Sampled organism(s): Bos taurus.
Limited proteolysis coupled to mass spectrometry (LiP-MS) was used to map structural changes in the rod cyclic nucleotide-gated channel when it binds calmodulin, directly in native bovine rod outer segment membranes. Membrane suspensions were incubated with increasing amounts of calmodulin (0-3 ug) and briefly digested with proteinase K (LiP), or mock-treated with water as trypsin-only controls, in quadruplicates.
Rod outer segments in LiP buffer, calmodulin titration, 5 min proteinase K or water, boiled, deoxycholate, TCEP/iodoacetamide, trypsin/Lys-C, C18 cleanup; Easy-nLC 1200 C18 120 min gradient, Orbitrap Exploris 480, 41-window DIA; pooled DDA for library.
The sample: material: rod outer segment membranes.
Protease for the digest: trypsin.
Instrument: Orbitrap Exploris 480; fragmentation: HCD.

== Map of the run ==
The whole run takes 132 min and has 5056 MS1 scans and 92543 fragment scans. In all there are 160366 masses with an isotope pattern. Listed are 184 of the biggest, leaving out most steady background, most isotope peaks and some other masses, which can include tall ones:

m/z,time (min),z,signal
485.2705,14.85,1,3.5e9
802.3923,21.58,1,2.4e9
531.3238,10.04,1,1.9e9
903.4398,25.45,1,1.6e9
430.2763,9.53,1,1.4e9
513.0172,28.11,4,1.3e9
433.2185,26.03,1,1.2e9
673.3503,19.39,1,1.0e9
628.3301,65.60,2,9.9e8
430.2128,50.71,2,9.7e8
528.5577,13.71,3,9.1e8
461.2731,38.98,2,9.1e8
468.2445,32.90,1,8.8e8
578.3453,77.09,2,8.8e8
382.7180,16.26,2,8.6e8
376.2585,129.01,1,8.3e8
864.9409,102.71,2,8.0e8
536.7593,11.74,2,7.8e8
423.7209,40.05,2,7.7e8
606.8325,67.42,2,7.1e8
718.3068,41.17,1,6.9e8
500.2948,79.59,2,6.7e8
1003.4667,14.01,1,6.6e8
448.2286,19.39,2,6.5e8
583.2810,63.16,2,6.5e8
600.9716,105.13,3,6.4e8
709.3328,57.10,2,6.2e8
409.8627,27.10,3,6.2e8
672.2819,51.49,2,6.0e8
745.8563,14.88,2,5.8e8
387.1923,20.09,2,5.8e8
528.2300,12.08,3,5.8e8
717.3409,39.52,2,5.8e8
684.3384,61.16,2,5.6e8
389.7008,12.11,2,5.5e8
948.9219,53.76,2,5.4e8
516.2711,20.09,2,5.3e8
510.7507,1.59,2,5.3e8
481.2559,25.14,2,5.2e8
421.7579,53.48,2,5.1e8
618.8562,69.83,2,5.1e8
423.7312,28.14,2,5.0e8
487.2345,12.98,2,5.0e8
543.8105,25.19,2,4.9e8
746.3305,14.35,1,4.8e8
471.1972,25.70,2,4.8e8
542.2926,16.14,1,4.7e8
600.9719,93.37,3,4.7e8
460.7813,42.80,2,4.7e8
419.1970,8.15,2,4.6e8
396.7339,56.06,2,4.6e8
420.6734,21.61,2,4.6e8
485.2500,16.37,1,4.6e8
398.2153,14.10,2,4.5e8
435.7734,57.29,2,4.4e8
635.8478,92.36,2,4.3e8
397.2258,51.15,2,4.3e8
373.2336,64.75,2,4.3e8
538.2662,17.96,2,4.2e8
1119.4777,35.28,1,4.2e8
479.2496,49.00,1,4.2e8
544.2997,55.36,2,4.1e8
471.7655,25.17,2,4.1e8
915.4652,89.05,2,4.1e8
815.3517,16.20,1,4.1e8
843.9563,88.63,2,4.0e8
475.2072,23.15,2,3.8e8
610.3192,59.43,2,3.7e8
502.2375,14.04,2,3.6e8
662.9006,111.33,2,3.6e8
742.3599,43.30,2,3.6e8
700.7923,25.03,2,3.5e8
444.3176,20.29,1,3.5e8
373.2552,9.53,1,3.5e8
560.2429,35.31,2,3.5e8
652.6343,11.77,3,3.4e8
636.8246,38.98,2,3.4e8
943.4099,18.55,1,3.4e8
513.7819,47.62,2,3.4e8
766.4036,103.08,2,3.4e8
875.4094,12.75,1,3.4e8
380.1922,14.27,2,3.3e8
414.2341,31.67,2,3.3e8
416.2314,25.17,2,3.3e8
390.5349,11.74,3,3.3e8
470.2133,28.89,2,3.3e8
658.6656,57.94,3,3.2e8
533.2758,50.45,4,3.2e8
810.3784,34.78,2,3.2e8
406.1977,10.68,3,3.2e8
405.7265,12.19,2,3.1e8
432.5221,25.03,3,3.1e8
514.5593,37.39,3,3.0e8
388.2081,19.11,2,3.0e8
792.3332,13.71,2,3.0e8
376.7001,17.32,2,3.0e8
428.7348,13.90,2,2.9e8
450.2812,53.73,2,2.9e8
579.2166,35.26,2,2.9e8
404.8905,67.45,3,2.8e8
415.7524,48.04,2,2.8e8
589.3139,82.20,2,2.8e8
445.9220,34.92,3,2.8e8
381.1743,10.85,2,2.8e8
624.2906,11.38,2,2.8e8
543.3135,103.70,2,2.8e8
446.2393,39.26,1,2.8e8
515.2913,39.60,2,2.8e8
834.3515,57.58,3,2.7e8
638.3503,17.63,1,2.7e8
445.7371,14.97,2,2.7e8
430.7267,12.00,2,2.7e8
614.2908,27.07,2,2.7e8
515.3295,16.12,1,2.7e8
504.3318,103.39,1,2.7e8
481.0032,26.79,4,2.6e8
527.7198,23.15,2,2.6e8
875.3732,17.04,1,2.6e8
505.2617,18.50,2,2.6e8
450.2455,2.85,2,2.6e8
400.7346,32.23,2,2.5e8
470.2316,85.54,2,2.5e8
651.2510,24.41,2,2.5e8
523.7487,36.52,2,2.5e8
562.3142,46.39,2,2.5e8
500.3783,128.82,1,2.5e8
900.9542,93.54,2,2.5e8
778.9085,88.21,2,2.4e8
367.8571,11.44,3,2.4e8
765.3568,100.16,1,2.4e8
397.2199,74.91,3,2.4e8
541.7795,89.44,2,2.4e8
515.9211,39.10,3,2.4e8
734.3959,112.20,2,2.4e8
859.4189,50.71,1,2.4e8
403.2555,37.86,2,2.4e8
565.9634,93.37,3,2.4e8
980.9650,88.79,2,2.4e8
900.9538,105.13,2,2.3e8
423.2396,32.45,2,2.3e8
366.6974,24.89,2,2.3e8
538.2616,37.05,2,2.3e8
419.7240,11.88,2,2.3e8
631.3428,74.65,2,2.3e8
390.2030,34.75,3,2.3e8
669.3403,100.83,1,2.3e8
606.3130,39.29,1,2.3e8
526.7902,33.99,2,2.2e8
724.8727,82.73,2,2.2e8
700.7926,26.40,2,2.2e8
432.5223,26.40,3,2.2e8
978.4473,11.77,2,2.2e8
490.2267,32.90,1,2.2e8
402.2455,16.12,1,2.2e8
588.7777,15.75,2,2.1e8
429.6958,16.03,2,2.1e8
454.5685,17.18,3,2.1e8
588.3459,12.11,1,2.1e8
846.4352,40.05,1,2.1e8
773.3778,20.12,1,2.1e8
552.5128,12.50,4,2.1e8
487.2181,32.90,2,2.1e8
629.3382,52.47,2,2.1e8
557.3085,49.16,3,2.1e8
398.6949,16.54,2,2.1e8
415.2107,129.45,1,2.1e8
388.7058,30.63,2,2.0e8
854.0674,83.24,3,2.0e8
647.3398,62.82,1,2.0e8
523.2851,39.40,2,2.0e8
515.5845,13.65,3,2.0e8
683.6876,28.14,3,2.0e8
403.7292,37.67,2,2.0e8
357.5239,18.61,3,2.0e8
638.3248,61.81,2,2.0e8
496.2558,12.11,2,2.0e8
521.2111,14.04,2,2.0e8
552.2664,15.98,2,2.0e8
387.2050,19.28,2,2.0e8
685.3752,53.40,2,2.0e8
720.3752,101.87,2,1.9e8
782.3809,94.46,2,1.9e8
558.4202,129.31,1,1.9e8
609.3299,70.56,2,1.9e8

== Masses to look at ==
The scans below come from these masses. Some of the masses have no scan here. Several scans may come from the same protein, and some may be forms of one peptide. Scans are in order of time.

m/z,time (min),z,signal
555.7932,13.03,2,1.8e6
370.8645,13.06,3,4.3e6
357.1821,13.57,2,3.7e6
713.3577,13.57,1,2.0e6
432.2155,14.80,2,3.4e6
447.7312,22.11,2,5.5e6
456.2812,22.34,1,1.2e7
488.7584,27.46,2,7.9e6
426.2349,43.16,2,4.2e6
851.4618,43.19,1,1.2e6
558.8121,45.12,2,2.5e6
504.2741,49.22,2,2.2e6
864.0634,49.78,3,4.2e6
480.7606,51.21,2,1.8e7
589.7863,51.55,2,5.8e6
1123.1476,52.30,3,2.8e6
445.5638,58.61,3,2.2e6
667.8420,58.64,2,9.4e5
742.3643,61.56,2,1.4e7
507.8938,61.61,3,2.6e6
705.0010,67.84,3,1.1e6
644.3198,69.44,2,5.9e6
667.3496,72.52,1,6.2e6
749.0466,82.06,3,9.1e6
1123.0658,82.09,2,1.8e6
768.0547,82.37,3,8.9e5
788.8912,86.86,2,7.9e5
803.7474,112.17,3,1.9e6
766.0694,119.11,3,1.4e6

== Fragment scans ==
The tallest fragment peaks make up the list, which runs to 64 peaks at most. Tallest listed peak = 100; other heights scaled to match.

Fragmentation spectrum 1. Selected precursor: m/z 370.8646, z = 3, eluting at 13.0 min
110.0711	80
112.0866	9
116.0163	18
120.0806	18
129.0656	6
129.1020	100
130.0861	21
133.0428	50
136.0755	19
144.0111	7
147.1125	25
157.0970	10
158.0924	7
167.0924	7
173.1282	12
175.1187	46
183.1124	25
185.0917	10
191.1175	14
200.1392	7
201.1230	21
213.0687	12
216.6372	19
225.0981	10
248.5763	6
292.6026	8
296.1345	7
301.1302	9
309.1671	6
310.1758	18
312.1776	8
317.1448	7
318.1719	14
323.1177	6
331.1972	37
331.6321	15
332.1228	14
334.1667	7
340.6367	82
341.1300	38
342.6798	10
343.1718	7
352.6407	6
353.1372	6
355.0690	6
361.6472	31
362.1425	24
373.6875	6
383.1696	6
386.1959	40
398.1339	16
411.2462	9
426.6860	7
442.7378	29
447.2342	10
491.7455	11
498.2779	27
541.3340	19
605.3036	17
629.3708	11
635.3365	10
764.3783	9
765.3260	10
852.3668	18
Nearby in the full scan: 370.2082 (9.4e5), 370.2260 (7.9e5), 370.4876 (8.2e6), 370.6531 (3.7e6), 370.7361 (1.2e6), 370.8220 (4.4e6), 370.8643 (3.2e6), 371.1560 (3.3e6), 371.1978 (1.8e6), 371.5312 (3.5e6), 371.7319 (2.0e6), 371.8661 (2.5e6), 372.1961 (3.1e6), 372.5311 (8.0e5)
Peptide candidates:
- KAFEHSVHR, 99%
From: 5'-nucleotidase (NT5E, Q05927)
Matched peaks:
110.0711	H immonium
112.0866	R-NH3 immonium
120.0806	F immonium
158.0924	y1-NH3
175.1187	y1
183.1124	b2-NH3
200.1392	b2
309.1671	y5-H2O^2
312.1776	y2
318.1719	y5^2
373.6875	y6-H2O^2
411.2462	y3
491.7455	y8^2
498.2779	y4
635.3365	y5
764.3783	y6

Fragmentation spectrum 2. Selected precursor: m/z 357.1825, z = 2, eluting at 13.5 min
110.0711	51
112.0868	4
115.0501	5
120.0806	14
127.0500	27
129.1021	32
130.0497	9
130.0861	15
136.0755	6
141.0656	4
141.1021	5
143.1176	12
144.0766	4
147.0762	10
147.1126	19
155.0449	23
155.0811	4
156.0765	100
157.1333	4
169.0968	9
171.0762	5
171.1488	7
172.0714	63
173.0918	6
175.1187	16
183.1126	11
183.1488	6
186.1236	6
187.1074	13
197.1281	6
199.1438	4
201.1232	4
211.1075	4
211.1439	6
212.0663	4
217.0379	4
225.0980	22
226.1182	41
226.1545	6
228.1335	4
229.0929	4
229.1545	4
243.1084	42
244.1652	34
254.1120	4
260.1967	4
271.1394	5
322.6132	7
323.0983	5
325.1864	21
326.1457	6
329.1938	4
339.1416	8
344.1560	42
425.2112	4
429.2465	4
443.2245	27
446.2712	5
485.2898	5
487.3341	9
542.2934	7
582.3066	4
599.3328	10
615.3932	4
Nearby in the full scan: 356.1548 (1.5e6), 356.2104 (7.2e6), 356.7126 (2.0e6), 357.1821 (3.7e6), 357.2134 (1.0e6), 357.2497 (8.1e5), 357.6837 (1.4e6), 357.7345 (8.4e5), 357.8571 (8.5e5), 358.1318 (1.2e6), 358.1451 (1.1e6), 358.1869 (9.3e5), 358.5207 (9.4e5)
Peptide candidates:
- GNVVTSH, 98%
From: 5'-nucleotidase (NT5E, Q05927)
Matched peaks:
110.0711	H immonium
144.0766	a2
155.0449	b2-NH3
156.0765	y1
171.1488	int. VV-CO
172.0714	b2
183.1126	int. VT-H2O
199.1438	int. VV
201.1232	int. VT
225.0980	y2-H2O
243.1084	y2
254.1120	b3-NH3
271.1394	b3
326.1457	y3-H2O
344.1560	y3
425.2112	y4-H2O
443.2245	y4
542.2934	y5

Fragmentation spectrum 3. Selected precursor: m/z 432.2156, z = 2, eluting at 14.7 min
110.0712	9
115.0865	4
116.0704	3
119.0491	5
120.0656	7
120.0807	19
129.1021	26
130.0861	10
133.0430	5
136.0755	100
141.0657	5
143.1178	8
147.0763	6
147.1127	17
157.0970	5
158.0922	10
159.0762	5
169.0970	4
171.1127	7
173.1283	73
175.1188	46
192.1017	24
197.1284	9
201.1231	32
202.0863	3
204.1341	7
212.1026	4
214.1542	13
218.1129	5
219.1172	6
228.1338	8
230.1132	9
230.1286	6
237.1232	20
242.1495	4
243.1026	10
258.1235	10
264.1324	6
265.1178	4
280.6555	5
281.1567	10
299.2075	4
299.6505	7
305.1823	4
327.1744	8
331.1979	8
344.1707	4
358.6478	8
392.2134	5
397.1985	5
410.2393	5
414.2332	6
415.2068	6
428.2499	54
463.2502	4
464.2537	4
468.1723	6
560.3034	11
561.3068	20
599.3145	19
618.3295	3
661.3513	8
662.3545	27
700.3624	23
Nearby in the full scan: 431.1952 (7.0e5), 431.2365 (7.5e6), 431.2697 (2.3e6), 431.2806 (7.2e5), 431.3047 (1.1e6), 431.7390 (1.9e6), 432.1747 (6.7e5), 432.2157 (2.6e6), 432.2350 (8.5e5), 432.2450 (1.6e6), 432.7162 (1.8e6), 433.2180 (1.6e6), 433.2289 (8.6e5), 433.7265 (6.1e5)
Peptide candidates:
- YTGNPPSK, 99%
From: 5'-nucleotidase (NT5E, Q05927)
Matched peaks:
129.1021	y1-H2O
130.0861	y1-NH3
136.0755	Y immonium
147.1127	y1
237.1232	a2
265.1178	b2
331.1979	y3
410.2393	y4-H2O
428.2499	y4
599.3145	y6
700.3624	y7

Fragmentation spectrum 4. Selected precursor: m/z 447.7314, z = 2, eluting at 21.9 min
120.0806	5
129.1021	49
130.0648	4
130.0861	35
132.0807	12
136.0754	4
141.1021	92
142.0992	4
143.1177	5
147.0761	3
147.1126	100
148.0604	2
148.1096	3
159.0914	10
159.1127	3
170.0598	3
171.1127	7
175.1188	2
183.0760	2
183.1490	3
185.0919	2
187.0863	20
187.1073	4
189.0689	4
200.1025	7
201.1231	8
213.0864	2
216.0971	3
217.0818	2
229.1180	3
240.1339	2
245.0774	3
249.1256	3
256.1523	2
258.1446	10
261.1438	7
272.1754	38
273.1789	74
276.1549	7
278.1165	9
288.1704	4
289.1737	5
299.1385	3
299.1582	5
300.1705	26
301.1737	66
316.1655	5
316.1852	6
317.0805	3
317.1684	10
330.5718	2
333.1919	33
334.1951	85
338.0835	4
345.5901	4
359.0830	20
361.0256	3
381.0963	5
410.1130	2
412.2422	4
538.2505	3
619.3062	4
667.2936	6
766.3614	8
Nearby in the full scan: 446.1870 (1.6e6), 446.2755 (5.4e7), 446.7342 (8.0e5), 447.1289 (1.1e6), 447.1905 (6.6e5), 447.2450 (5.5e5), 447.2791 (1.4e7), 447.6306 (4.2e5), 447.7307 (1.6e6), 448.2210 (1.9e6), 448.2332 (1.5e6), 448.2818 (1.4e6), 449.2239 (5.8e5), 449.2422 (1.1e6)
Peptide candidates:
- KVEFDEK, 98%
From: 5'-nucleotidase (NT5E, Q05927)
Matched peaks:
120.0806	F immonium
129.1021	y1-H2O
130.0861	y1-NH3
147.1126	y1
258.1446	y2-H2O
276.1549	y2
538.2505	y4
619.3062	b5
667.2936	y5
766.3614	y6

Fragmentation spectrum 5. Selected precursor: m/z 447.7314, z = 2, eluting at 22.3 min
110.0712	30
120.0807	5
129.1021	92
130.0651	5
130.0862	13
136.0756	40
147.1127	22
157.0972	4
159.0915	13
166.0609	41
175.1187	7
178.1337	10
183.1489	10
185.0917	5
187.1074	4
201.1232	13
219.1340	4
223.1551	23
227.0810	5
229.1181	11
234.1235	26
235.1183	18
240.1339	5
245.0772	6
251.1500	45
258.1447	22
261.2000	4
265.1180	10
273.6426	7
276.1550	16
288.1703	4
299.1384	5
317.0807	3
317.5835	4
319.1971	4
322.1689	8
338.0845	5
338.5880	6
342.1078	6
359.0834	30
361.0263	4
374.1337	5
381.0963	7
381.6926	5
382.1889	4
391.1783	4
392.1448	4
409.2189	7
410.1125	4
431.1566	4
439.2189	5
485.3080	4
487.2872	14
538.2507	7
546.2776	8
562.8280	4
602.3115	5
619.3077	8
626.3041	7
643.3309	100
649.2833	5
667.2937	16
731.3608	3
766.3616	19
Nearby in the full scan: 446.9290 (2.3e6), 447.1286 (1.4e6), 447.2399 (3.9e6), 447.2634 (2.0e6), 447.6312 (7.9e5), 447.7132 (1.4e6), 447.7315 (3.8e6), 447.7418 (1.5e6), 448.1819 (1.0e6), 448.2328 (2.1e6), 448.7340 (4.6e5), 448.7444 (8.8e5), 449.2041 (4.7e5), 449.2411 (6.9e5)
The same precursor as scan 4 and at about the same time. Shared peaks include scan 4's b5, y1, y2, y4, y5 and y6.
Peptide candidates:
- KVEFDEK, 99%
From: 5'-nucleotidase (NT5E, Q05927)
Matched peaks:
120.0807	F immonium
129.1021	y1-H2O
130.0862	y1-NH3
147.1127	y1
258.1447	y2-H2O
276.1550	y2
391.1783	y3
439.2189	precursor-NH3^2
538.2507	y4
619.3077	b5
649.2833	y5-H2O
667.2937	y5
766.3616	y6

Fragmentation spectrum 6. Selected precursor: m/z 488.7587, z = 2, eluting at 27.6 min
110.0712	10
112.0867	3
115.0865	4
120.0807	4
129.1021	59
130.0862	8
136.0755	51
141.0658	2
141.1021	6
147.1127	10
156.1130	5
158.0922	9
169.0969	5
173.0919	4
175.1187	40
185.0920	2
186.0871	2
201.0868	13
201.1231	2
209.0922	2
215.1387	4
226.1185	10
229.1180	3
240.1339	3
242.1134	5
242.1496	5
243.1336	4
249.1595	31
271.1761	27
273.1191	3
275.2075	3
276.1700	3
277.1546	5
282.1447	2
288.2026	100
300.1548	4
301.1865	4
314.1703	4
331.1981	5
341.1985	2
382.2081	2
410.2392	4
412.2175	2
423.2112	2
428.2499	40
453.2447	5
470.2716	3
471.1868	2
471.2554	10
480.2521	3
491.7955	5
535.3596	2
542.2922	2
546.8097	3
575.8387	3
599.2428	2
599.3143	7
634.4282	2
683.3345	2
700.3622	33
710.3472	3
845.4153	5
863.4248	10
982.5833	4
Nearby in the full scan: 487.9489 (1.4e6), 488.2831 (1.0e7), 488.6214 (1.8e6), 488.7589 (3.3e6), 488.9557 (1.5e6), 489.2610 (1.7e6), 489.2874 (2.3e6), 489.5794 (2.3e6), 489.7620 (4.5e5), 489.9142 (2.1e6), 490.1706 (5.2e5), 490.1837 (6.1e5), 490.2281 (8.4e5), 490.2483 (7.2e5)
Relative to scan 3, the neutral mass is about 113.09 Da heavier. Recurring here: scan 3's y1, y3, y4, y6 and y7.
Peptide candidates:
- LYTGNPPSK, 99%
From: 5'-nucleotidase (NT5E, Q05927)
Matched peaks:
129.1021	y1-H2O
130.0862	y1-NH3
136.0755	Y immonium
147.1127	y1
249.1595	a2
273.1191	int. TGN
277.1546	b2
282.1447	int. PPS
314.1703	y3-NH3
331.1981	y3
410.2392	y4-H2O
423.2112	y8-H2O^2
428.2499	y4
542.2922	y5
599.3143	y6
683.3345	y7-NH3
700.3622	y7
845.4153	y8-H2O
863.4248	y8

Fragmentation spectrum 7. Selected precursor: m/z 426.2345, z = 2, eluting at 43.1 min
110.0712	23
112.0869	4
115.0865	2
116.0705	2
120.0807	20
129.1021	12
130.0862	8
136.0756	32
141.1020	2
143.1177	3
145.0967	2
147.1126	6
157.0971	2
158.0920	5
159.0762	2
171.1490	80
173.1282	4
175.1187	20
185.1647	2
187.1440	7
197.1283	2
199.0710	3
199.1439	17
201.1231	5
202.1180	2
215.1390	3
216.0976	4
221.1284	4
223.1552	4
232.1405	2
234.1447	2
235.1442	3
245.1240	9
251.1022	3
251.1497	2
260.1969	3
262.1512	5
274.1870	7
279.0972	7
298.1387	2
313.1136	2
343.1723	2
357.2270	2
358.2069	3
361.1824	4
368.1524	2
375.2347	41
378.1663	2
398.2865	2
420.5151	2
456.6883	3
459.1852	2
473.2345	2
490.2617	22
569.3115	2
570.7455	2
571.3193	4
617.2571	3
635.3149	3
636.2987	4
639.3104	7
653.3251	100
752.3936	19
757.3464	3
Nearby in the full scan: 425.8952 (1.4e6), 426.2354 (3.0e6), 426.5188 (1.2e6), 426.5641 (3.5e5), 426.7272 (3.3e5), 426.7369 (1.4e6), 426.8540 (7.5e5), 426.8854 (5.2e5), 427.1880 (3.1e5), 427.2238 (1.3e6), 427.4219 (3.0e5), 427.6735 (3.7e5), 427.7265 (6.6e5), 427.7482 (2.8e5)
Peptide candidates:
- VVYDISR, 99%
From: 5'-nucleotidase (NT5E, Q05927)
Matched peaks:
112.0869	R-NH3 immonium
136.0756	Y immonium
158.0920	y1-NH3
171.1490	a2
173.1282	int. IS-CO
175.1187	y1
199.1439	b2
201.1231	int. IS
245.1240	y2-NH3
251.1022	int. YD-CO
262.1512	y2
279.0972	int. YD
357.2270	y3-H2O
358.2069	y3-NH3
375.2347	y3
378.1663	int. VYD
473.2345	y4-NH3
490.2617	y4
635.3149	y5-H2O
636.2987	y5-NH3
653.3251	y5
752.3936	y6

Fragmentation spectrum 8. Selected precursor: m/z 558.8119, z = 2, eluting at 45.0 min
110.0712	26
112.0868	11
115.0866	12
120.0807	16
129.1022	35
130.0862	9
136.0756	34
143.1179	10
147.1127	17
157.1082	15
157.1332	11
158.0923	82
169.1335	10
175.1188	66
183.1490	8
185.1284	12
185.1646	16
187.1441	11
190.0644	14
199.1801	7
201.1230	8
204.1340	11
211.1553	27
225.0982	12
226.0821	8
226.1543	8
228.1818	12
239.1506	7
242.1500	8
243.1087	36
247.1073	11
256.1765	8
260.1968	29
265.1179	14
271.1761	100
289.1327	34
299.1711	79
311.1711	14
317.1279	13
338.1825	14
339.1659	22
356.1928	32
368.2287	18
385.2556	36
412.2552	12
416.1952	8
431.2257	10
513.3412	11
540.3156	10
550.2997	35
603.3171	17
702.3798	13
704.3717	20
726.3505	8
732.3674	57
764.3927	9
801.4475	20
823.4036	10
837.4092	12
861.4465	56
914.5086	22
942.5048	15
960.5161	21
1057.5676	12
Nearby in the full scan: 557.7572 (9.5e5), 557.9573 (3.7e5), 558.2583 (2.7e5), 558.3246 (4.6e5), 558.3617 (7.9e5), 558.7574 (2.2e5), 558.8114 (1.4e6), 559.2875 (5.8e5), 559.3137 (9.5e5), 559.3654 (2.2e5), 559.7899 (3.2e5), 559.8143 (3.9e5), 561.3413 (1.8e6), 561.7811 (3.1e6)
Peptide candidates:
- RVPSYEPLR, 99%
From: 5'-nucleotidase (NT5E, Q05927)
Matched peaks:
112.0868	R-NH3 immonium
136.0756	Y immonium
157.1082	y1-H2O
158.0923	y1-NH3
175.1188	y1
228.1818	a2
239.1506	b2-NH3
256.1765	b2
271.1761	y2-NH3
368.2287	y3-NH3
385.2556	y3
431.2257	y7^2
550.2997	precursor-NH3^2
704.3717	a6
732.3674	b6
764.3927	y6
861.4465	y7
914.5086	a8
942.5048	b8
960.5161	y8

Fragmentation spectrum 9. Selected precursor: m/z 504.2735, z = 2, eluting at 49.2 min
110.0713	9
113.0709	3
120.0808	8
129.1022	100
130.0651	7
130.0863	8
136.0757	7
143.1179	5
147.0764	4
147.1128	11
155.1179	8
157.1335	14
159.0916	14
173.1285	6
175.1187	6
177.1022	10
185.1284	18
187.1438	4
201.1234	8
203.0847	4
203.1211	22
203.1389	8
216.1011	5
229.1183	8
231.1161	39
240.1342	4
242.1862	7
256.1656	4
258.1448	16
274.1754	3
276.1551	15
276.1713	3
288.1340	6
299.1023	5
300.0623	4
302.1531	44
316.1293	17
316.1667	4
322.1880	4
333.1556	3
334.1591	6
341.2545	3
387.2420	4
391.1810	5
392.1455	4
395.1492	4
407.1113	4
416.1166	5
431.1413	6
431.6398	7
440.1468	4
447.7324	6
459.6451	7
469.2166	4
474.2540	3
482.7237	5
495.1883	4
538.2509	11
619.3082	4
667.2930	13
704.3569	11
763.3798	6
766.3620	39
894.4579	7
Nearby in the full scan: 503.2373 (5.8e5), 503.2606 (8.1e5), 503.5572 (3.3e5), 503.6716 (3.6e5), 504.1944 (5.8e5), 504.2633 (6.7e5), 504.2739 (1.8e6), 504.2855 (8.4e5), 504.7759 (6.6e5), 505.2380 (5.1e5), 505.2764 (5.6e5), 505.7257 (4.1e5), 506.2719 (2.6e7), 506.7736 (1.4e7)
Against scan 4, this peptide measures about 113.08 Da heavier. Shared peaks include scan 4's y1, y2, y4, y5 and y6.
Peptide candidates:
- LKVEFDEK, 99%
From: 5'-nucleotidase (NT5E, Q05927)
Matched peaks:
120.0808	F immonium
129.1022	y1-H2O
130.0863	y1-NH3
147.1128	y1
242.1862	b2
258.1448	y2-H2O
276.1551	y2
341.2545	b3
391.1810	y3
392.1455	int. EFD
447.7324	y7^2
538.2509	y4
667.2930	y5
766.3620	y6
894.4579	y7

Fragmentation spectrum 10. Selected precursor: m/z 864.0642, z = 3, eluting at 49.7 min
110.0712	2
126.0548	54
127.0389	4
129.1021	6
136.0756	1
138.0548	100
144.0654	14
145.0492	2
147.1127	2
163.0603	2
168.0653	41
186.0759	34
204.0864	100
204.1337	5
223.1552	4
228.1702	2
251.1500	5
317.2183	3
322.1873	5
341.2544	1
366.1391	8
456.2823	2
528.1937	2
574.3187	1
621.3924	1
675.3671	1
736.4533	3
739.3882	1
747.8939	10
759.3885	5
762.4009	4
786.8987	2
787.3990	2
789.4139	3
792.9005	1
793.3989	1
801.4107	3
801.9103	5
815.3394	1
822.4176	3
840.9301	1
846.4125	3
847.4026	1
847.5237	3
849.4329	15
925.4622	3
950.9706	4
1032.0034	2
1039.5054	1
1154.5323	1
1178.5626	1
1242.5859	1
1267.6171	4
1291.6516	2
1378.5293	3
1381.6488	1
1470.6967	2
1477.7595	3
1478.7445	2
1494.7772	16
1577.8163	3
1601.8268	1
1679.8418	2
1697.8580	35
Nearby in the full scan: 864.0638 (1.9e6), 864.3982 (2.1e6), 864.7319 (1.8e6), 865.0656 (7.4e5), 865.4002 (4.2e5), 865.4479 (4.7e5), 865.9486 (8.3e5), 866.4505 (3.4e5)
Peptide candidates:
- VKLDN[Glycan:HexNAc3Hex3]YSTQELGK, 90%
From: 5'-nucleotidase (NT5E, Q05927)
Matched peaks:
129.1021	y1-H2O
136.0756	Y immonium
138.0548	HexNAc fragment
144.0654	HexNAc fragment
147.1127	y1
168.0653	HexNAc-2H2O
186.0759	HexNAc-H2O
204.0864	HexNAc
204.1337	y2
228.1702	b2
317.2183	y3
341.2544	b3
366.1391	HexHexNAc
456.2823	b4
528.1937	Hex2HexNAc
574.3187	y5
675.3671	y6
747.8939	Y0^2
762.4009	y7
849.4329	Y1^2
925.4622	y8
950.9706	Y2^2
1032.0034	Y3^2
1039.5054	y9
1154.5323	y10
1178.5626	b10
1267.6171	y11
1291.6516	b11
1494.7772	Y0
1697.8580	Y1

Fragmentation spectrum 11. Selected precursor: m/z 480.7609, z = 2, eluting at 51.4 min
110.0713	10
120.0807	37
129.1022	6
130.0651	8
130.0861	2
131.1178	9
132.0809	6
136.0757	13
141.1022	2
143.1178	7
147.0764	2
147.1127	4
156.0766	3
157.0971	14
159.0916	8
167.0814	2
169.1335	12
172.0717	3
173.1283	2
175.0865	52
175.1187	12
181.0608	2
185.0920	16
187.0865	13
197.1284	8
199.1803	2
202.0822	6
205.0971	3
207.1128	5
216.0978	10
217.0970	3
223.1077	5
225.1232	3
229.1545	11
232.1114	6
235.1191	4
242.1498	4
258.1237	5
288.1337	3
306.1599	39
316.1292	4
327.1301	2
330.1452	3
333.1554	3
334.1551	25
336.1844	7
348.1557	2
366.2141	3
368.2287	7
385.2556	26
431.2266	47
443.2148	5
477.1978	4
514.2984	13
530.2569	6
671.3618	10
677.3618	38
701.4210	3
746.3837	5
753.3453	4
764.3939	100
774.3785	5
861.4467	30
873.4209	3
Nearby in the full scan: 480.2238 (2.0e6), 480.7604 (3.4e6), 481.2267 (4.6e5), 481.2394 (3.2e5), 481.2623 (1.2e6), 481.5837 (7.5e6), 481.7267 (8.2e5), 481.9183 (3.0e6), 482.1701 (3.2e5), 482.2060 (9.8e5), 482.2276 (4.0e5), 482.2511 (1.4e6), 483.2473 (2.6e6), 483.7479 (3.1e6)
Relative to scan 8, the neutral mass is about 156.10 Da lighter. The peaks in common include scan 8's y1, y3, y6, y7 and y7^2.
Peptide candidates:
- VPSYEPLR, 99%
From: 5'-nucleotidase (NT5E, Q05927)
Matched peaks:
136.0757	Y immonium
157.0971	int. PS-CO
167.0814	int. PS-H2O
169.1335	a2
175.1187	y1
185.0920	int. PS
197.1284	b2
330.1452	int. PSY-H2O
348.1557	int. PSY
368.2287	y3-NH3
385.2556	y3
431.2266	y7^2
477.1978	int. PSYE
514.2984	y4
677.3618	y5
746.3837	y6-H2O
764.3939	y6
861.4467	y7

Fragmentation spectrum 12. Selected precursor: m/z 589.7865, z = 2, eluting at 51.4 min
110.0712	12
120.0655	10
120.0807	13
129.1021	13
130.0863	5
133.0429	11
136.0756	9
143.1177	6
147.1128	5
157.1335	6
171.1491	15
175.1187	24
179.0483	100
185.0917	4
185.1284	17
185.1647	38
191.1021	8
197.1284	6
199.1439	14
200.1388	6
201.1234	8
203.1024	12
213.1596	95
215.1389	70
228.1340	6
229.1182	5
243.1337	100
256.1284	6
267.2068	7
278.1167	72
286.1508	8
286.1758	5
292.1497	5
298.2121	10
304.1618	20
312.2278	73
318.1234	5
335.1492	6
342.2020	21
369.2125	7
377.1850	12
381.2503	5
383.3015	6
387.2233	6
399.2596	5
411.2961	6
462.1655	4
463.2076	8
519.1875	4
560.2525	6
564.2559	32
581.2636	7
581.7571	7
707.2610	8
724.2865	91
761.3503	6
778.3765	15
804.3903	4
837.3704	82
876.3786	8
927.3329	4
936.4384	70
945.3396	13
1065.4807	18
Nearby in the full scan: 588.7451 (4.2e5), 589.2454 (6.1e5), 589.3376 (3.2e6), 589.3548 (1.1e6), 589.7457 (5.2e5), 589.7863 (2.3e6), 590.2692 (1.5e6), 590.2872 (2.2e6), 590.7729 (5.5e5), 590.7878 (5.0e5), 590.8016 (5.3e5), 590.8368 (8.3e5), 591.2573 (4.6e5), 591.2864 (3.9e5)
Peptide candidates:
- LEVLC[Carbamidomethyl]TQC[Carbamidomethyl]R, 99%
From: 5'-nucleotidase (NT5E, Q05927)
Matched peaks:
133.0429	C(cam) immonium
175.1187	y1
185.1647	int. VL-CO
201.1234	int. EV-CO
213.1596	int. VL
215.1389	a2
229.1182	int. EV
243.1337	b2
318.1234	y2-NH3
335.1492	y2
342.2020	b3
463.2076	y3
564.2559	y4
707.2610	y5-NH3
724.2865	y5
837.3704	y6
936.4384	y7
1065.4807	y8

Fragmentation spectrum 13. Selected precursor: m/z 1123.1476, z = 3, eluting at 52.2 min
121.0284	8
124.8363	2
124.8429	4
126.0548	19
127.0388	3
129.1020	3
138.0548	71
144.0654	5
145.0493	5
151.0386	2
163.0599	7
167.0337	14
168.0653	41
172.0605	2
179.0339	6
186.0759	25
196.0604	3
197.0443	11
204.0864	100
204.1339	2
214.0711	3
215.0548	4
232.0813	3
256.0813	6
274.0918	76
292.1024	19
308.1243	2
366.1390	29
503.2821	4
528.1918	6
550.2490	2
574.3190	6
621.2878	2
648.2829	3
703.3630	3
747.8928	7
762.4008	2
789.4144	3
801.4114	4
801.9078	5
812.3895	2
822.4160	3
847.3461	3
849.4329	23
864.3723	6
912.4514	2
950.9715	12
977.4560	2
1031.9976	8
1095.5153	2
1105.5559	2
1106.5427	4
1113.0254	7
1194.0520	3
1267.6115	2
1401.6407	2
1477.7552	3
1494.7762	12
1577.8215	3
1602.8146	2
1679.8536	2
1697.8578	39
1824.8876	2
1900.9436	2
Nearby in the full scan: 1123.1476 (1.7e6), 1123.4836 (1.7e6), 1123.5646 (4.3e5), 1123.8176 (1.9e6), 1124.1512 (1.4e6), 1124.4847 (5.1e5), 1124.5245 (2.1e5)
Peptide candidates:
- VKLDN[Glycan:HexNAc3Hex6NeuAc1]YSTQELGK, 90%
From: 5'-nucleotidase (NT5E, Q05927)
Matched peaks:
129.1020	y1-H2O
138.0548	HexNAc fragment
144.0654	HexNAc fragment
168.0653	HexNAc-2H2O
186.0759	HexNAc-H2O
204.0864	HexNAc
204.1339	y2
274.0918	NeuAc-H2O
292.1024	NeuAc
366.1390	HexHexNAc
528.1918	Hex2HexNAc
574.3190	y5
747.8928	Y0^2
762.4008	y7
849.4329	Y1^2
950.9715	Y2^2
1031.9976	Y3^2
1113.0254	Y4^2
1194.0520	Y5^2
1267.6115	y11
1494.7762	Y0
1697.8578	Y1
1900.9436	Y2

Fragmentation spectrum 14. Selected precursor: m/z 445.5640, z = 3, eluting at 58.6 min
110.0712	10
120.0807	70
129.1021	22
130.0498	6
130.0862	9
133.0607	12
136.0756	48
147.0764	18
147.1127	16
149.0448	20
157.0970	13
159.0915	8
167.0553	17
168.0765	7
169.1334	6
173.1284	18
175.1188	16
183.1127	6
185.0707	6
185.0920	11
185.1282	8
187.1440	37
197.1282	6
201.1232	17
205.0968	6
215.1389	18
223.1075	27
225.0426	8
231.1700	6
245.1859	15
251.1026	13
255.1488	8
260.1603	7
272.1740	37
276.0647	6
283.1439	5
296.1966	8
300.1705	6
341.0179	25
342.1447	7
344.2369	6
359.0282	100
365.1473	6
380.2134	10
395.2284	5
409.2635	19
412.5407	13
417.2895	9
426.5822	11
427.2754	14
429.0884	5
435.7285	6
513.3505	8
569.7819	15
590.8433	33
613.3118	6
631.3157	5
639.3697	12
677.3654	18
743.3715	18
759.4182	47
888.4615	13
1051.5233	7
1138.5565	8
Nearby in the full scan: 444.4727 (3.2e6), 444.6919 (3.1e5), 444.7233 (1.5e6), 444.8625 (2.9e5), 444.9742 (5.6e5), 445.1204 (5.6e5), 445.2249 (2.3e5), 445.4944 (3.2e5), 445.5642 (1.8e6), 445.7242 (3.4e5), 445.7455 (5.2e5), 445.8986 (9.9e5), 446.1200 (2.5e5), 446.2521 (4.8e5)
Relative to scan 11, the neutral mass is about 374.16 Da heavier. Recurring here: scan 11's b2. Moved by the same mass: that scan's y3 to 759.4182 (y6 here), y4 to 888.4615 (y7 here), y5 to 1051.5233 (y8 here), y6 to 1138.5565 (y9 here).
Peptide candidates:
- VPSYEPLRMDK, 99%
From: 5'-nucleotidase (NT5E, Q05927)
Matched peaks:
129.1021	y1-H2O
130.0862	y1-NH3
136.0756	Y immonium
147.1127	y1
169.1334	a2
197.1282	b2
380.2134	y6^2
412.5407	y10^3
435.7285	y7-H2O^2
569.7819	y9^2
759.4182	y6
888.4615	y7
1051.5233	y8
1138.5565	y9

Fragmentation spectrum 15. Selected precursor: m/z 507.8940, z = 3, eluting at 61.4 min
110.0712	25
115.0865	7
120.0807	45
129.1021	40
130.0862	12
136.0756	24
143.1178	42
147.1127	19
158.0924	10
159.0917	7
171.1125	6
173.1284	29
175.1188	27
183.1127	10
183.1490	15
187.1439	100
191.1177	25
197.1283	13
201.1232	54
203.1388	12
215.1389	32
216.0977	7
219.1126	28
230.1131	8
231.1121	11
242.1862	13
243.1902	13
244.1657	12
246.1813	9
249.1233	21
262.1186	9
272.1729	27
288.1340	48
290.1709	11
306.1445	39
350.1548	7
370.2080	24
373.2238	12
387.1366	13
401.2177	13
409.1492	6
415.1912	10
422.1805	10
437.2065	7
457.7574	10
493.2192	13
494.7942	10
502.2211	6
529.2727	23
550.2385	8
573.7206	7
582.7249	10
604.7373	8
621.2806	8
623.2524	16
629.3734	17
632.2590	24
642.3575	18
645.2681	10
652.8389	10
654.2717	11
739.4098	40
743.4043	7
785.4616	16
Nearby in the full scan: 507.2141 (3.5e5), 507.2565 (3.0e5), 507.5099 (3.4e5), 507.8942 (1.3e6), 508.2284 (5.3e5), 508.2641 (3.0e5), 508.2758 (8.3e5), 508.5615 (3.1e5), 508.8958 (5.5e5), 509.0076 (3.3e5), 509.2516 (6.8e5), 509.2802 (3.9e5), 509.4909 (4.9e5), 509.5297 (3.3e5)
Peptide candidates:
- TIVYLDGTAQSC[Carbamidomethyl]R, carrying a calcium ion in place of two protons (+37.947 Da) at an undetermined site, 75%
From: 5'-nucleotidase (NT5E, Q05927), if the peptide is right
Matched peaks:
136.0756	Y immonium
158.0924	y1-NH3
175.1188	y1
187.1439	a2
197.1283	b2-H2O
215.1389	b2
230.1131	int. GTA
422.1805	y3
502.2211	precursor-NH3^3
550.2385	y4
604.7373	y10^2
621.2806	y5
645.2681	y11-H2O^2
654.2717	y11^2

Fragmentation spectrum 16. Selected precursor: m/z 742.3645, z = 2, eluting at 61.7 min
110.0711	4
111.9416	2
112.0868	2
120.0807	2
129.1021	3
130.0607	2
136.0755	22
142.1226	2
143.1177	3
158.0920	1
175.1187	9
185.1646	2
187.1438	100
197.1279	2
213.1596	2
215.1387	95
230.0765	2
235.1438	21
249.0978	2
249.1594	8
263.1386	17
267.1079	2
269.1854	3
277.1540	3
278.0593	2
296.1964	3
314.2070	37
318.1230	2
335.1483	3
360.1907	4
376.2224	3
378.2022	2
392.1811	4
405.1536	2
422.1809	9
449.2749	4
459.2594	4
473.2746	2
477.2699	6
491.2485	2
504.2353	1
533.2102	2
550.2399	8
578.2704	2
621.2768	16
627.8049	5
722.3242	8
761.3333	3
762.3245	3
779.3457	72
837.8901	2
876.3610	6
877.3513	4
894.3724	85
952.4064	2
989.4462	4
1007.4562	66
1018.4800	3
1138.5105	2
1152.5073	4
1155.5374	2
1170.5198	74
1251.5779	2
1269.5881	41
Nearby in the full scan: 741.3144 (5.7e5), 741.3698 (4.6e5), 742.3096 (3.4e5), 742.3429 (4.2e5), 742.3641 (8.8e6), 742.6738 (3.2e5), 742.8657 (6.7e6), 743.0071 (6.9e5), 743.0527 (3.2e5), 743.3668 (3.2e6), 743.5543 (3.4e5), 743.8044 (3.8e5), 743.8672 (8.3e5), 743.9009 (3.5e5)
Peptide candidates:
- TIVYLDGTAQSC[Carbamidomethyl]R, 99%
From: 5'-nucleotidase (NT5E, Q05927)
Matched peaks:
112.0868	R-NH3 immonium
136.0755	Y immonium
158.0920	y1-NH3
175.1187	y1
185.1646	int. IV-CO
187.1438	a2
197.1279	b2-H2O
213.1596	int. IV
215.1387	b2
235.1438	int. VY-CO
249.1594	int. YL-CO
263.1386	int. VY
277.1540	int. YL
296.1964	b3-H2O
314.2070	b3
318.1230	y2-NH3
335.1483	y2
376.2224	int. IVY
392.1811	int. YLD
405.1536	y3-NH3
422.1809	y3
449.2749	a4
459.2594	b4-H2O
477.2699	b4
491.2485	int. VYLD
504.2353	y9^2
533.2102	y4-NH3
550.2399	y4
621.2768	y5
722.3242	y6
761.3333	y7-H2O
762.3245	y7-NH3
779.3457	y7
876.3610	y8-H2O
877.3513	y8-NH3
894.3724	y8
989.4462	y9-H2O
1007.4562	y9
1152.5073	y10-H2O
1170.5198	y10
1251.5779	y11-H2O
1269.5881	y11

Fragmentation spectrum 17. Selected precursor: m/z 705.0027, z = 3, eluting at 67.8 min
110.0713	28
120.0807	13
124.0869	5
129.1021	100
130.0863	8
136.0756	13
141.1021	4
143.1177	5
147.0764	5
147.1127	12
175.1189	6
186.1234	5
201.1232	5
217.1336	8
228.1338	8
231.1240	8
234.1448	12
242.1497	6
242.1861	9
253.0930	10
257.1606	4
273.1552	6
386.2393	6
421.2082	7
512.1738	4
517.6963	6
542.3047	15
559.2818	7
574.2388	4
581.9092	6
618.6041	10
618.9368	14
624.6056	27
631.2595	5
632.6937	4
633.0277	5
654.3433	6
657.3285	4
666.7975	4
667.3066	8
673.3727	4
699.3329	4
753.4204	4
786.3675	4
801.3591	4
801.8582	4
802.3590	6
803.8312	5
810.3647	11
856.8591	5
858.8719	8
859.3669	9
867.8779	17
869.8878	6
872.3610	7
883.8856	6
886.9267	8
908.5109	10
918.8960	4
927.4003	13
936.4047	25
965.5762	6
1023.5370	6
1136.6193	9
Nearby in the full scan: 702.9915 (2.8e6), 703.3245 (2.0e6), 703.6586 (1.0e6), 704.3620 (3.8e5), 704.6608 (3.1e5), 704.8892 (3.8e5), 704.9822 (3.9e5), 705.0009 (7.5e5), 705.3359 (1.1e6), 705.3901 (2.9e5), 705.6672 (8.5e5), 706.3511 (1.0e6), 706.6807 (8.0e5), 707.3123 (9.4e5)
Peptide candidates:
- IKHDSGDQDINVVSGYISK and a potassium ion in place of a proton (+37.956 Da), position not fixed by the fragments, 90%
From: 5'-nucleotidase (NT5E, Q05927)
Matched peaks:
110.0713	H immonium
129.1021	y1-H2O
130.0863	y1-NH3
136.0756	Y immonium
147.1127	y1
234.1448	y2
242.1861	b2
421.2082	int. SGYI
517.6963	b9^2
574.2388	b10^2
624.6056	y17^3
631.2595	b11^2
654.3433	y6
667.3066	y18^3
699.3329	precursor-NH3^3
753.4204	y7
801.3591	y15-H2O^2
801.8582	y15-NH3^2
802.3590	b15^2
810.3647	y15^2
858.8719	y16-H2O^2
859.3669	y16-NH3^2
867.8779	y16^2
883.8856	b16^2
927.4003	y17-H2O^2
936.4047	y17^2

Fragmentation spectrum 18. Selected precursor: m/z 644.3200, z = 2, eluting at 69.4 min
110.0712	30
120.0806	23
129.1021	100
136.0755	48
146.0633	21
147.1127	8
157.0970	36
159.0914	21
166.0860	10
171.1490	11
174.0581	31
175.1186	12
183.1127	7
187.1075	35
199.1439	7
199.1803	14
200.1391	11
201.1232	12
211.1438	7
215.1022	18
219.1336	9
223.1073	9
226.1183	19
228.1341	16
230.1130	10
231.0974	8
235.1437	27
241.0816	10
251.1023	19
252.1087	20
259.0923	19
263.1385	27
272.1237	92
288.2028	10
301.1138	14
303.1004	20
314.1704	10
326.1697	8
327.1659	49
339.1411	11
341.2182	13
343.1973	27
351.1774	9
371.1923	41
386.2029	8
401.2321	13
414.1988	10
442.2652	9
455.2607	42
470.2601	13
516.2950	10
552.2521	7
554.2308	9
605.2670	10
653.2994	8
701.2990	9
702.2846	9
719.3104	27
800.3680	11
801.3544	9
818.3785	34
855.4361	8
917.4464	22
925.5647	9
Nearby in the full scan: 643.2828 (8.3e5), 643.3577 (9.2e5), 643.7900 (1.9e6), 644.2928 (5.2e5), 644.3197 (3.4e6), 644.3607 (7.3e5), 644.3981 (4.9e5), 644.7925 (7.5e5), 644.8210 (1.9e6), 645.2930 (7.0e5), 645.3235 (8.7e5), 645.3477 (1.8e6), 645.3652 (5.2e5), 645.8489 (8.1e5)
Peptide candidates:
- GVDVVVGGHSNTF, 99%
From: 5'-nucleotidase (NT5E, Q05927)
Matched peaks:
110.0712	H immonium
120.0806	F immonium
129.1021	a2
157.0970	b2
166.0860	y1
252.1087	int. GGH
272.1237	b3
314.1704	int. VDV
339.1411	int. HSN
343.1973	a4
351.1774	int. VGGH
371.1923	b4
442.2652	a5
470.2601	b5
605.2670	y5
701.2990	y7-H2O
702.2846	y7-NH3
719.3104	y7
800.3680	y8-H2O
801.3544	y8-NH3
818.3785	y8
917.4464	y9

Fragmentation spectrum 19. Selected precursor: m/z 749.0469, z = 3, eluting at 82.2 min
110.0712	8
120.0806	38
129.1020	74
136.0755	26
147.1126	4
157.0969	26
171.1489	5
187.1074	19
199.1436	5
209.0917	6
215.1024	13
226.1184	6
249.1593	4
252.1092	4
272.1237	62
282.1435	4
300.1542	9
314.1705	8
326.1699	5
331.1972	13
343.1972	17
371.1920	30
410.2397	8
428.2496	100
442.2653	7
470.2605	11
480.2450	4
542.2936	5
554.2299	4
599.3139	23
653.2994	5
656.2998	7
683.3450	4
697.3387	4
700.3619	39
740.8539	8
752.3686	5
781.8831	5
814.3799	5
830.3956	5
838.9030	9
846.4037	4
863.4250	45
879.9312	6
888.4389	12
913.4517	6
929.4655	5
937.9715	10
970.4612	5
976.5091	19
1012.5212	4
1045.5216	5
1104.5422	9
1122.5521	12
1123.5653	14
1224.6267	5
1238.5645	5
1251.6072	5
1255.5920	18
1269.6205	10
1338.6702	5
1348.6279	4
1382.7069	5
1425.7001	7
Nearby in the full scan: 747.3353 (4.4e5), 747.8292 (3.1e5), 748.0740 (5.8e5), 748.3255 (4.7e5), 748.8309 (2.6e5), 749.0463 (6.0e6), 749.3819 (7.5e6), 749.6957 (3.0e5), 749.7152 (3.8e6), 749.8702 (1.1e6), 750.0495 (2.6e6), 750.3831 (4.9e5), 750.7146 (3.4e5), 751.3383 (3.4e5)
Compared with scan 18, the neutral mass is about 957.49 Da heavier. Shared peaks include scan 18's b2, b3, b4 and b5.
Peptide candidates:
- GVDVVVGGHSNTFLYTGNPPSK, 99%
From: 5'-nucleotidase (NT5E, Q05927)
Matched peaks:
110.0712	H immonium
120.0806	F immonium
129.1020	a2
136.0755	Y immonium
147.1126	y1
157.0969	b2
171.1489	int. VV-CO
187.1074	int. VD-CO
199.1436	int. VV
215.1024	int. VD
252.1092	int. GGH
272.1237	b3
282.1435	int. PPS
314.1705	y3-NH3
331.1972	y3
343.1972	a4
371.1920	b4
410.2397	y4-H2O
428.2496	y4
442.2653	a5
470.2605	b5
480.2450	y9-NH3^2
542.2936	y5
599.3139	y6
700.3619	y7
781.8831	y14^2
830.3956	y16-NH3^2
838.9030	y16^2
846.4037	y8-NH3
863.4250	y8
879.9312	y17-NH3^2
888.4389	y17^2
929.4655	y18-NH3^2
937.9715	y18^2
976.5091	y9
1104.5422	b12-H2O
1122.5521	b12
1123.5653	b12 iso1
1224.6267	y11
1251.6072	b13-H2O
1269.6205	b13
1338.6702	y12
1382.7069	b14
1425.7001	y13

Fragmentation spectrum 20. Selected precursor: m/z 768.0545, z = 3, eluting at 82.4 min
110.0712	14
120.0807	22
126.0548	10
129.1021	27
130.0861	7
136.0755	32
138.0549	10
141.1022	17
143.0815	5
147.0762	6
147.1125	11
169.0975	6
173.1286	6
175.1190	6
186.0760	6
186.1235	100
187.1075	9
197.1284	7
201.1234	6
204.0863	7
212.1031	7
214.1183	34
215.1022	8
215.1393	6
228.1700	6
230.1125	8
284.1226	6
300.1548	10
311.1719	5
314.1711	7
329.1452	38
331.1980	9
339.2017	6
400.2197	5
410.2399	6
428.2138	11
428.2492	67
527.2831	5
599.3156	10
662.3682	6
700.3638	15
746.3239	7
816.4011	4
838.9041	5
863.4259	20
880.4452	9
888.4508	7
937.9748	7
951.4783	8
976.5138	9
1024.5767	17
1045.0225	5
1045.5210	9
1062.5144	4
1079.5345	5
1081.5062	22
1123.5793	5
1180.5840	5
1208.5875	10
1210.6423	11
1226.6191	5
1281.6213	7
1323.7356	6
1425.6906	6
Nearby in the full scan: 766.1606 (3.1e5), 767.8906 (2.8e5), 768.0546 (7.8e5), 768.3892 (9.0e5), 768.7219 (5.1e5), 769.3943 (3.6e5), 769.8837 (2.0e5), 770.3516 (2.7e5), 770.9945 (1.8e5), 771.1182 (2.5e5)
Compared with scan 19, the neutral mass is about 57.02 Da heavier. The peaks in common include that scan's y4, y6, y7, y8, y9, y13, y16^2 and y18^2. Moved by the same mass: scan 19's b2 to 214.1183, b3 to 329.1452, b4 to 428.2138, b5 to 527.2831.
Peptide candidates:
- [Carbamidomethyl]-GVDVVVGGHSNTFLYTGNPPSK, 70%
From: 5'-nucleotidase (NT5E, Q05927), if the peptide is right
Matched peaks:
110.0712	H immonium
120.0807	F immonium
129.1021	y1-H2O
130.0861	y1-NH3
136.0755	Y immonium
147.1125	y1
186.1235	a2
187.1075	int. VD-CO
212.1031	int. NP
214.1183	b2
215.1022	int. VD
314.1711	y3-NH3
329.1452	b3
331.1980	y3
400.2197	a4
410.2399	y4-H2O
428.2138	b4
428.2492	y4
527.2831	b5
599.3156	y6
700.3638	y7
838.9041	y16^2
863.4259	y8
937.9748	y18^2
976.5138	y9
1045.0225	y20^2
1045.5210	y20^2 iso1
1123.5793	y10
1425.6906	y13

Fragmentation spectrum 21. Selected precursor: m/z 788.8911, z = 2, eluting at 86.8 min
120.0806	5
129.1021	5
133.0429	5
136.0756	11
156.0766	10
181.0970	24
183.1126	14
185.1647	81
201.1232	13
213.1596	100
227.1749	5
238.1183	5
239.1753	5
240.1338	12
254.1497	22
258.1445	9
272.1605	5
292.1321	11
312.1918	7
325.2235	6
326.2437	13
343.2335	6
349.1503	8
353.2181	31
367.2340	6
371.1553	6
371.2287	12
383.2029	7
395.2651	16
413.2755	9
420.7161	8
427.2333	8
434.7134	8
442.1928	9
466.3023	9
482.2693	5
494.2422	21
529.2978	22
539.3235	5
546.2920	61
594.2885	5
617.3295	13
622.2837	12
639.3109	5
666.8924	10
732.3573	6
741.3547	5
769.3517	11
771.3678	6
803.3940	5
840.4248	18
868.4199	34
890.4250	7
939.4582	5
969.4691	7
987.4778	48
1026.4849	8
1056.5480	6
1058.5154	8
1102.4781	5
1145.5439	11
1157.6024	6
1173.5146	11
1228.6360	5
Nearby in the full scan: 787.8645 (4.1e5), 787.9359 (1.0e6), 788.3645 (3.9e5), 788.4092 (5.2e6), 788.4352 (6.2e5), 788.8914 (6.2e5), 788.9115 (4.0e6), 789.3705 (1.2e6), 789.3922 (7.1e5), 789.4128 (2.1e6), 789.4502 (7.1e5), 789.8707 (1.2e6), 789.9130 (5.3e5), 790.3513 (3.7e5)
Peptide candidates:
- YGQATGEFLQVGGIH, 85%
From: 5'-nucleotidase (NT5E, Q05927)
Matched peaks:
120.0806	F immonium
136.0756	Y immonium
156.0766	y1
349.1503	b3
383.2029	y4
427.2333	y8-NH3^2
482.2693	y5
1056.5480	y10
1157.6024	y11
1228.6360	y12

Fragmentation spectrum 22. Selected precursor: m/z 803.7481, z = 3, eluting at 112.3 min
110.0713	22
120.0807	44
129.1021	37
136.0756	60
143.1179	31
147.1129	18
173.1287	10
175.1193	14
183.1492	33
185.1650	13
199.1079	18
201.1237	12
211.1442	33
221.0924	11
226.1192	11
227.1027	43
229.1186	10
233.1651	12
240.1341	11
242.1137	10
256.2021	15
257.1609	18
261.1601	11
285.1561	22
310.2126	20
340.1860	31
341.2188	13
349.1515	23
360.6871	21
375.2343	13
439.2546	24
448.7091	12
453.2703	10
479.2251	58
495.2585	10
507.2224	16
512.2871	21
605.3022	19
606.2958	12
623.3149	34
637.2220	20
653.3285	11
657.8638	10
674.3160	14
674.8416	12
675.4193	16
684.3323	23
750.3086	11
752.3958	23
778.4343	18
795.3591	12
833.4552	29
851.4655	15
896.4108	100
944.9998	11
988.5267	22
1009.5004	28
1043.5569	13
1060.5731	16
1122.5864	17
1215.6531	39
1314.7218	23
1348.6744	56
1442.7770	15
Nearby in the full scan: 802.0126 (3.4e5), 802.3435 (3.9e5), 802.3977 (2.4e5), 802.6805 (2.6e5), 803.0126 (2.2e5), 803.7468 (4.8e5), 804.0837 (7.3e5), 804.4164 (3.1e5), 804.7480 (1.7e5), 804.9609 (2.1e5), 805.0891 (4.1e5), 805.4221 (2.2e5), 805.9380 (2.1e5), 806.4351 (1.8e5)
Compared with scan 21, this peptide measures about 832.45 Da heavier. Shared peaks include that scan's b3. Moved by the same mass: that scan's y1 to 988.5267 (y8 here), y4 to 1215.6531 (y11 here), y5 to 1314.7218 (y12 here).
Peptide candidates:
- YGQATGEFLQVGGIHVVYDISR, 99%
From: 5'-nucleotidase (NT5E, Q05927)
Matched peaks:
110.0713	H immonium
120.0807	F immonium
136.0756	Y immonium
175.1193	y1
221.0924	b2
285.1561	int. QVG
341.2188	int. LQV
349.1515	b3
375.2343	y3
653.3285	y5
657.8638	y12^2
752.3958	y6
778.4343	y14^2
833.4552	y7-H2O
851.4655	y7
944.9998	y17^2
988.5267	y8
1215.6531	y11
1314.7218	y12
1442.7770	y13

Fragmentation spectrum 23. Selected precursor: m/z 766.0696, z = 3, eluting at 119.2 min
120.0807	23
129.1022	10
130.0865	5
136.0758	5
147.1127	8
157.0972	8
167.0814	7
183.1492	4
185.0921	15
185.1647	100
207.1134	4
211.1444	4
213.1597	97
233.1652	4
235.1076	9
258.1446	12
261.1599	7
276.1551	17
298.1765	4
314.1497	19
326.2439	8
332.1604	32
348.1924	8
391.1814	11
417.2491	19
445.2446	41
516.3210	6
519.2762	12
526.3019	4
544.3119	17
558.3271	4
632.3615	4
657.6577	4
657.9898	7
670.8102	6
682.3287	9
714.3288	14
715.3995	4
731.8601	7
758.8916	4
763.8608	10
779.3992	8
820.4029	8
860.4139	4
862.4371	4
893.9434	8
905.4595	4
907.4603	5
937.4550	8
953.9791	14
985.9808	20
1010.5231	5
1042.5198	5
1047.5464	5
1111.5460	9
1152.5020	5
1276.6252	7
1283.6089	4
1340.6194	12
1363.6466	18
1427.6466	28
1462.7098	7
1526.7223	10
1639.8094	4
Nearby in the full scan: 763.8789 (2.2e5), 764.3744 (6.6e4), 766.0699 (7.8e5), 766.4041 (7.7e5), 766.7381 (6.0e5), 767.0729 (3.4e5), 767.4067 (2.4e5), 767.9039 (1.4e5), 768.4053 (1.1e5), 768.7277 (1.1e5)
Peptide candidates:
- VILPSFLVSGGDGFQM[Oxidation]IKDEK, 99%
From: 5'-nucleotidase (NT5E, Q05927)
Matched peaks:
120.0807	F immonium
129.1022	y1-H2O
130.0865	y1-NH3
147.1127	y1
157.0972	int. PS-CO
167.0814	int. PS-H2O
183.1492	int. LP-CO
185.0921	int. PS
185.1647	a2
207.1134	int. SF-CO
211.1444	int. LP
213.1597	b2
233.1652	int. FL-CO
235.1076	int. SF
258.1446	y2-H2O
261.1599	int. FL
276.1551	y2
298.1765	int. LPS
314.1497	int. PSF-H2O
326.2439	b3
332.1604	int. PSF
348.1924	int. SFL
391.1814	y3
445.2446	int. LPSF
519.2762	y4
544.3119	int. PSFLV
632.3615	y5
657.6577	y18^3
657.9898	y18^3 iso1
670.8102	y12^2
682.3287	y13-CH4SO^2
714.3288	y13^2
715.3995	y6-CH4SO
731.8601	y14-CH4SO^2
763.8608	y14^2
779.3992	y6
820.4029	y15^2
893.9434	y16^2
905.4595	y17-CH4SO^2
907.4603	y7
937.4550	y17^2
953.9791	y18-CH4SO^2
985.9808	y18^2
1010.5231	y19-CH4SO^2
1042.5198	y19^2
1047.5464	y9-CH4SO
1111.5460	y9
1276.6252	y12-CH4SO
1340.6194	y12
1363.6466	y13-CH4SO
1427.6466	y13
1462.7098	y14-CH4SO
1526.7223	y14
1639.8094	y15

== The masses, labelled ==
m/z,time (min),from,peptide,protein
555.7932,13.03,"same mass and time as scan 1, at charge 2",KAFEHSVHR,NT5E
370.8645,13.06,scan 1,KAFEHSVHR,NT5E
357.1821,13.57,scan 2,GNVVTSH,NT5E
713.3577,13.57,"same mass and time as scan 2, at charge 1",GNVVTSH,NT5E
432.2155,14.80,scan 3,YTGNPPSK,NT5E
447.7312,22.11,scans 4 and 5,KVEFDEK,NT5E
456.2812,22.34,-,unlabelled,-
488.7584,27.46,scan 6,LYTGNPPSK,NT5E
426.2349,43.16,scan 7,VVYDISR,NT5E
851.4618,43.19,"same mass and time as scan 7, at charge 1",VVYDISR,NT5E
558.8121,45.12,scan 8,RVPSYEPLR,NT5E
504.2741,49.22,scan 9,LKVEFDEK,NT5E
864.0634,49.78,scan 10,VKLDN[Glycan:HexNAc3Hex3]YSTQELGK,NT5E
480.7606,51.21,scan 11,VPSYEPLR,NT5E
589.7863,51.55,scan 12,LEVLC[Carbamidomethyl]TQC[Carbamidomethyl]R,NT5E
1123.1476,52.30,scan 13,VKLDN[Glycan:HexNAc3Hex6NeuAc1]YSTQELGK,NT5E
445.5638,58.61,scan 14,VPSYEPLRMDK,NT5E
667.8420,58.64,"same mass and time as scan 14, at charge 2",VPSYEPLRMDK,NT5E
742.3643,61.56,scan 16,TIVYLDGTAQSC[Carbamidomethyl]R,NT5E
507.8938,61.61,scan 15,"TIVYLDGTAQSC[Carbamidomethyl]R, carrying a calcium ion in place of two protons (+37.947 Da) at an undetermined site (uncertain)","NT5E, if the peptide is right"
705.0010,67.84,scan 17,IKHDSGDQDINVVSGYISK with a potassium ion in place of a proton (+37.956 Da) (unlocalised),NT5E
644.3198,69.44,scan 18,GVDVVVGGHSNTF,NT5E
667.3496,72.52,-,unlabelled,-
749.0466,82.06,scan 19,GVDVVVGGHSNTFLYTGNPPSK,NT5E
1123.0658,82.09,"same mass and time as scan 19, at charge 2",GVDVVVGGHSNTFLYTGNPPSK,NT5E
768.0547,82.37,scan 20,[Carbamidomethyl]-GVDVVVGGHSNTFLYTGNPPSK (uncertain),"NT5E, if the peptide is right"
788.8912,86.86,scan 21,YGQATGEFLQVGGIH,NT5E
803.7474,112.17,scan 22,YGQATGEFLQVGGIHVVYDISR,NT5E
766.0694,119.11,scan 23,VILPSFLVSGGDGFQM[Oxidation]IKDEK,NT5E

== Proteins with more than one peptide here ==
- Scans 1, 2, 3, 4, 5, 6, 7, 8, 9, 10, 11, 12, 13, 14, 16, 17, 18, 19, 21, 22 and 23: 19 peptides of 5'-nucleotidase (NT5E, Q05927). These scans cover residues 235-256, 290-304, 329-354, 433-463, 472-491 and 495-534 of its 574 residues. Scans 15 and 20 may belong here too.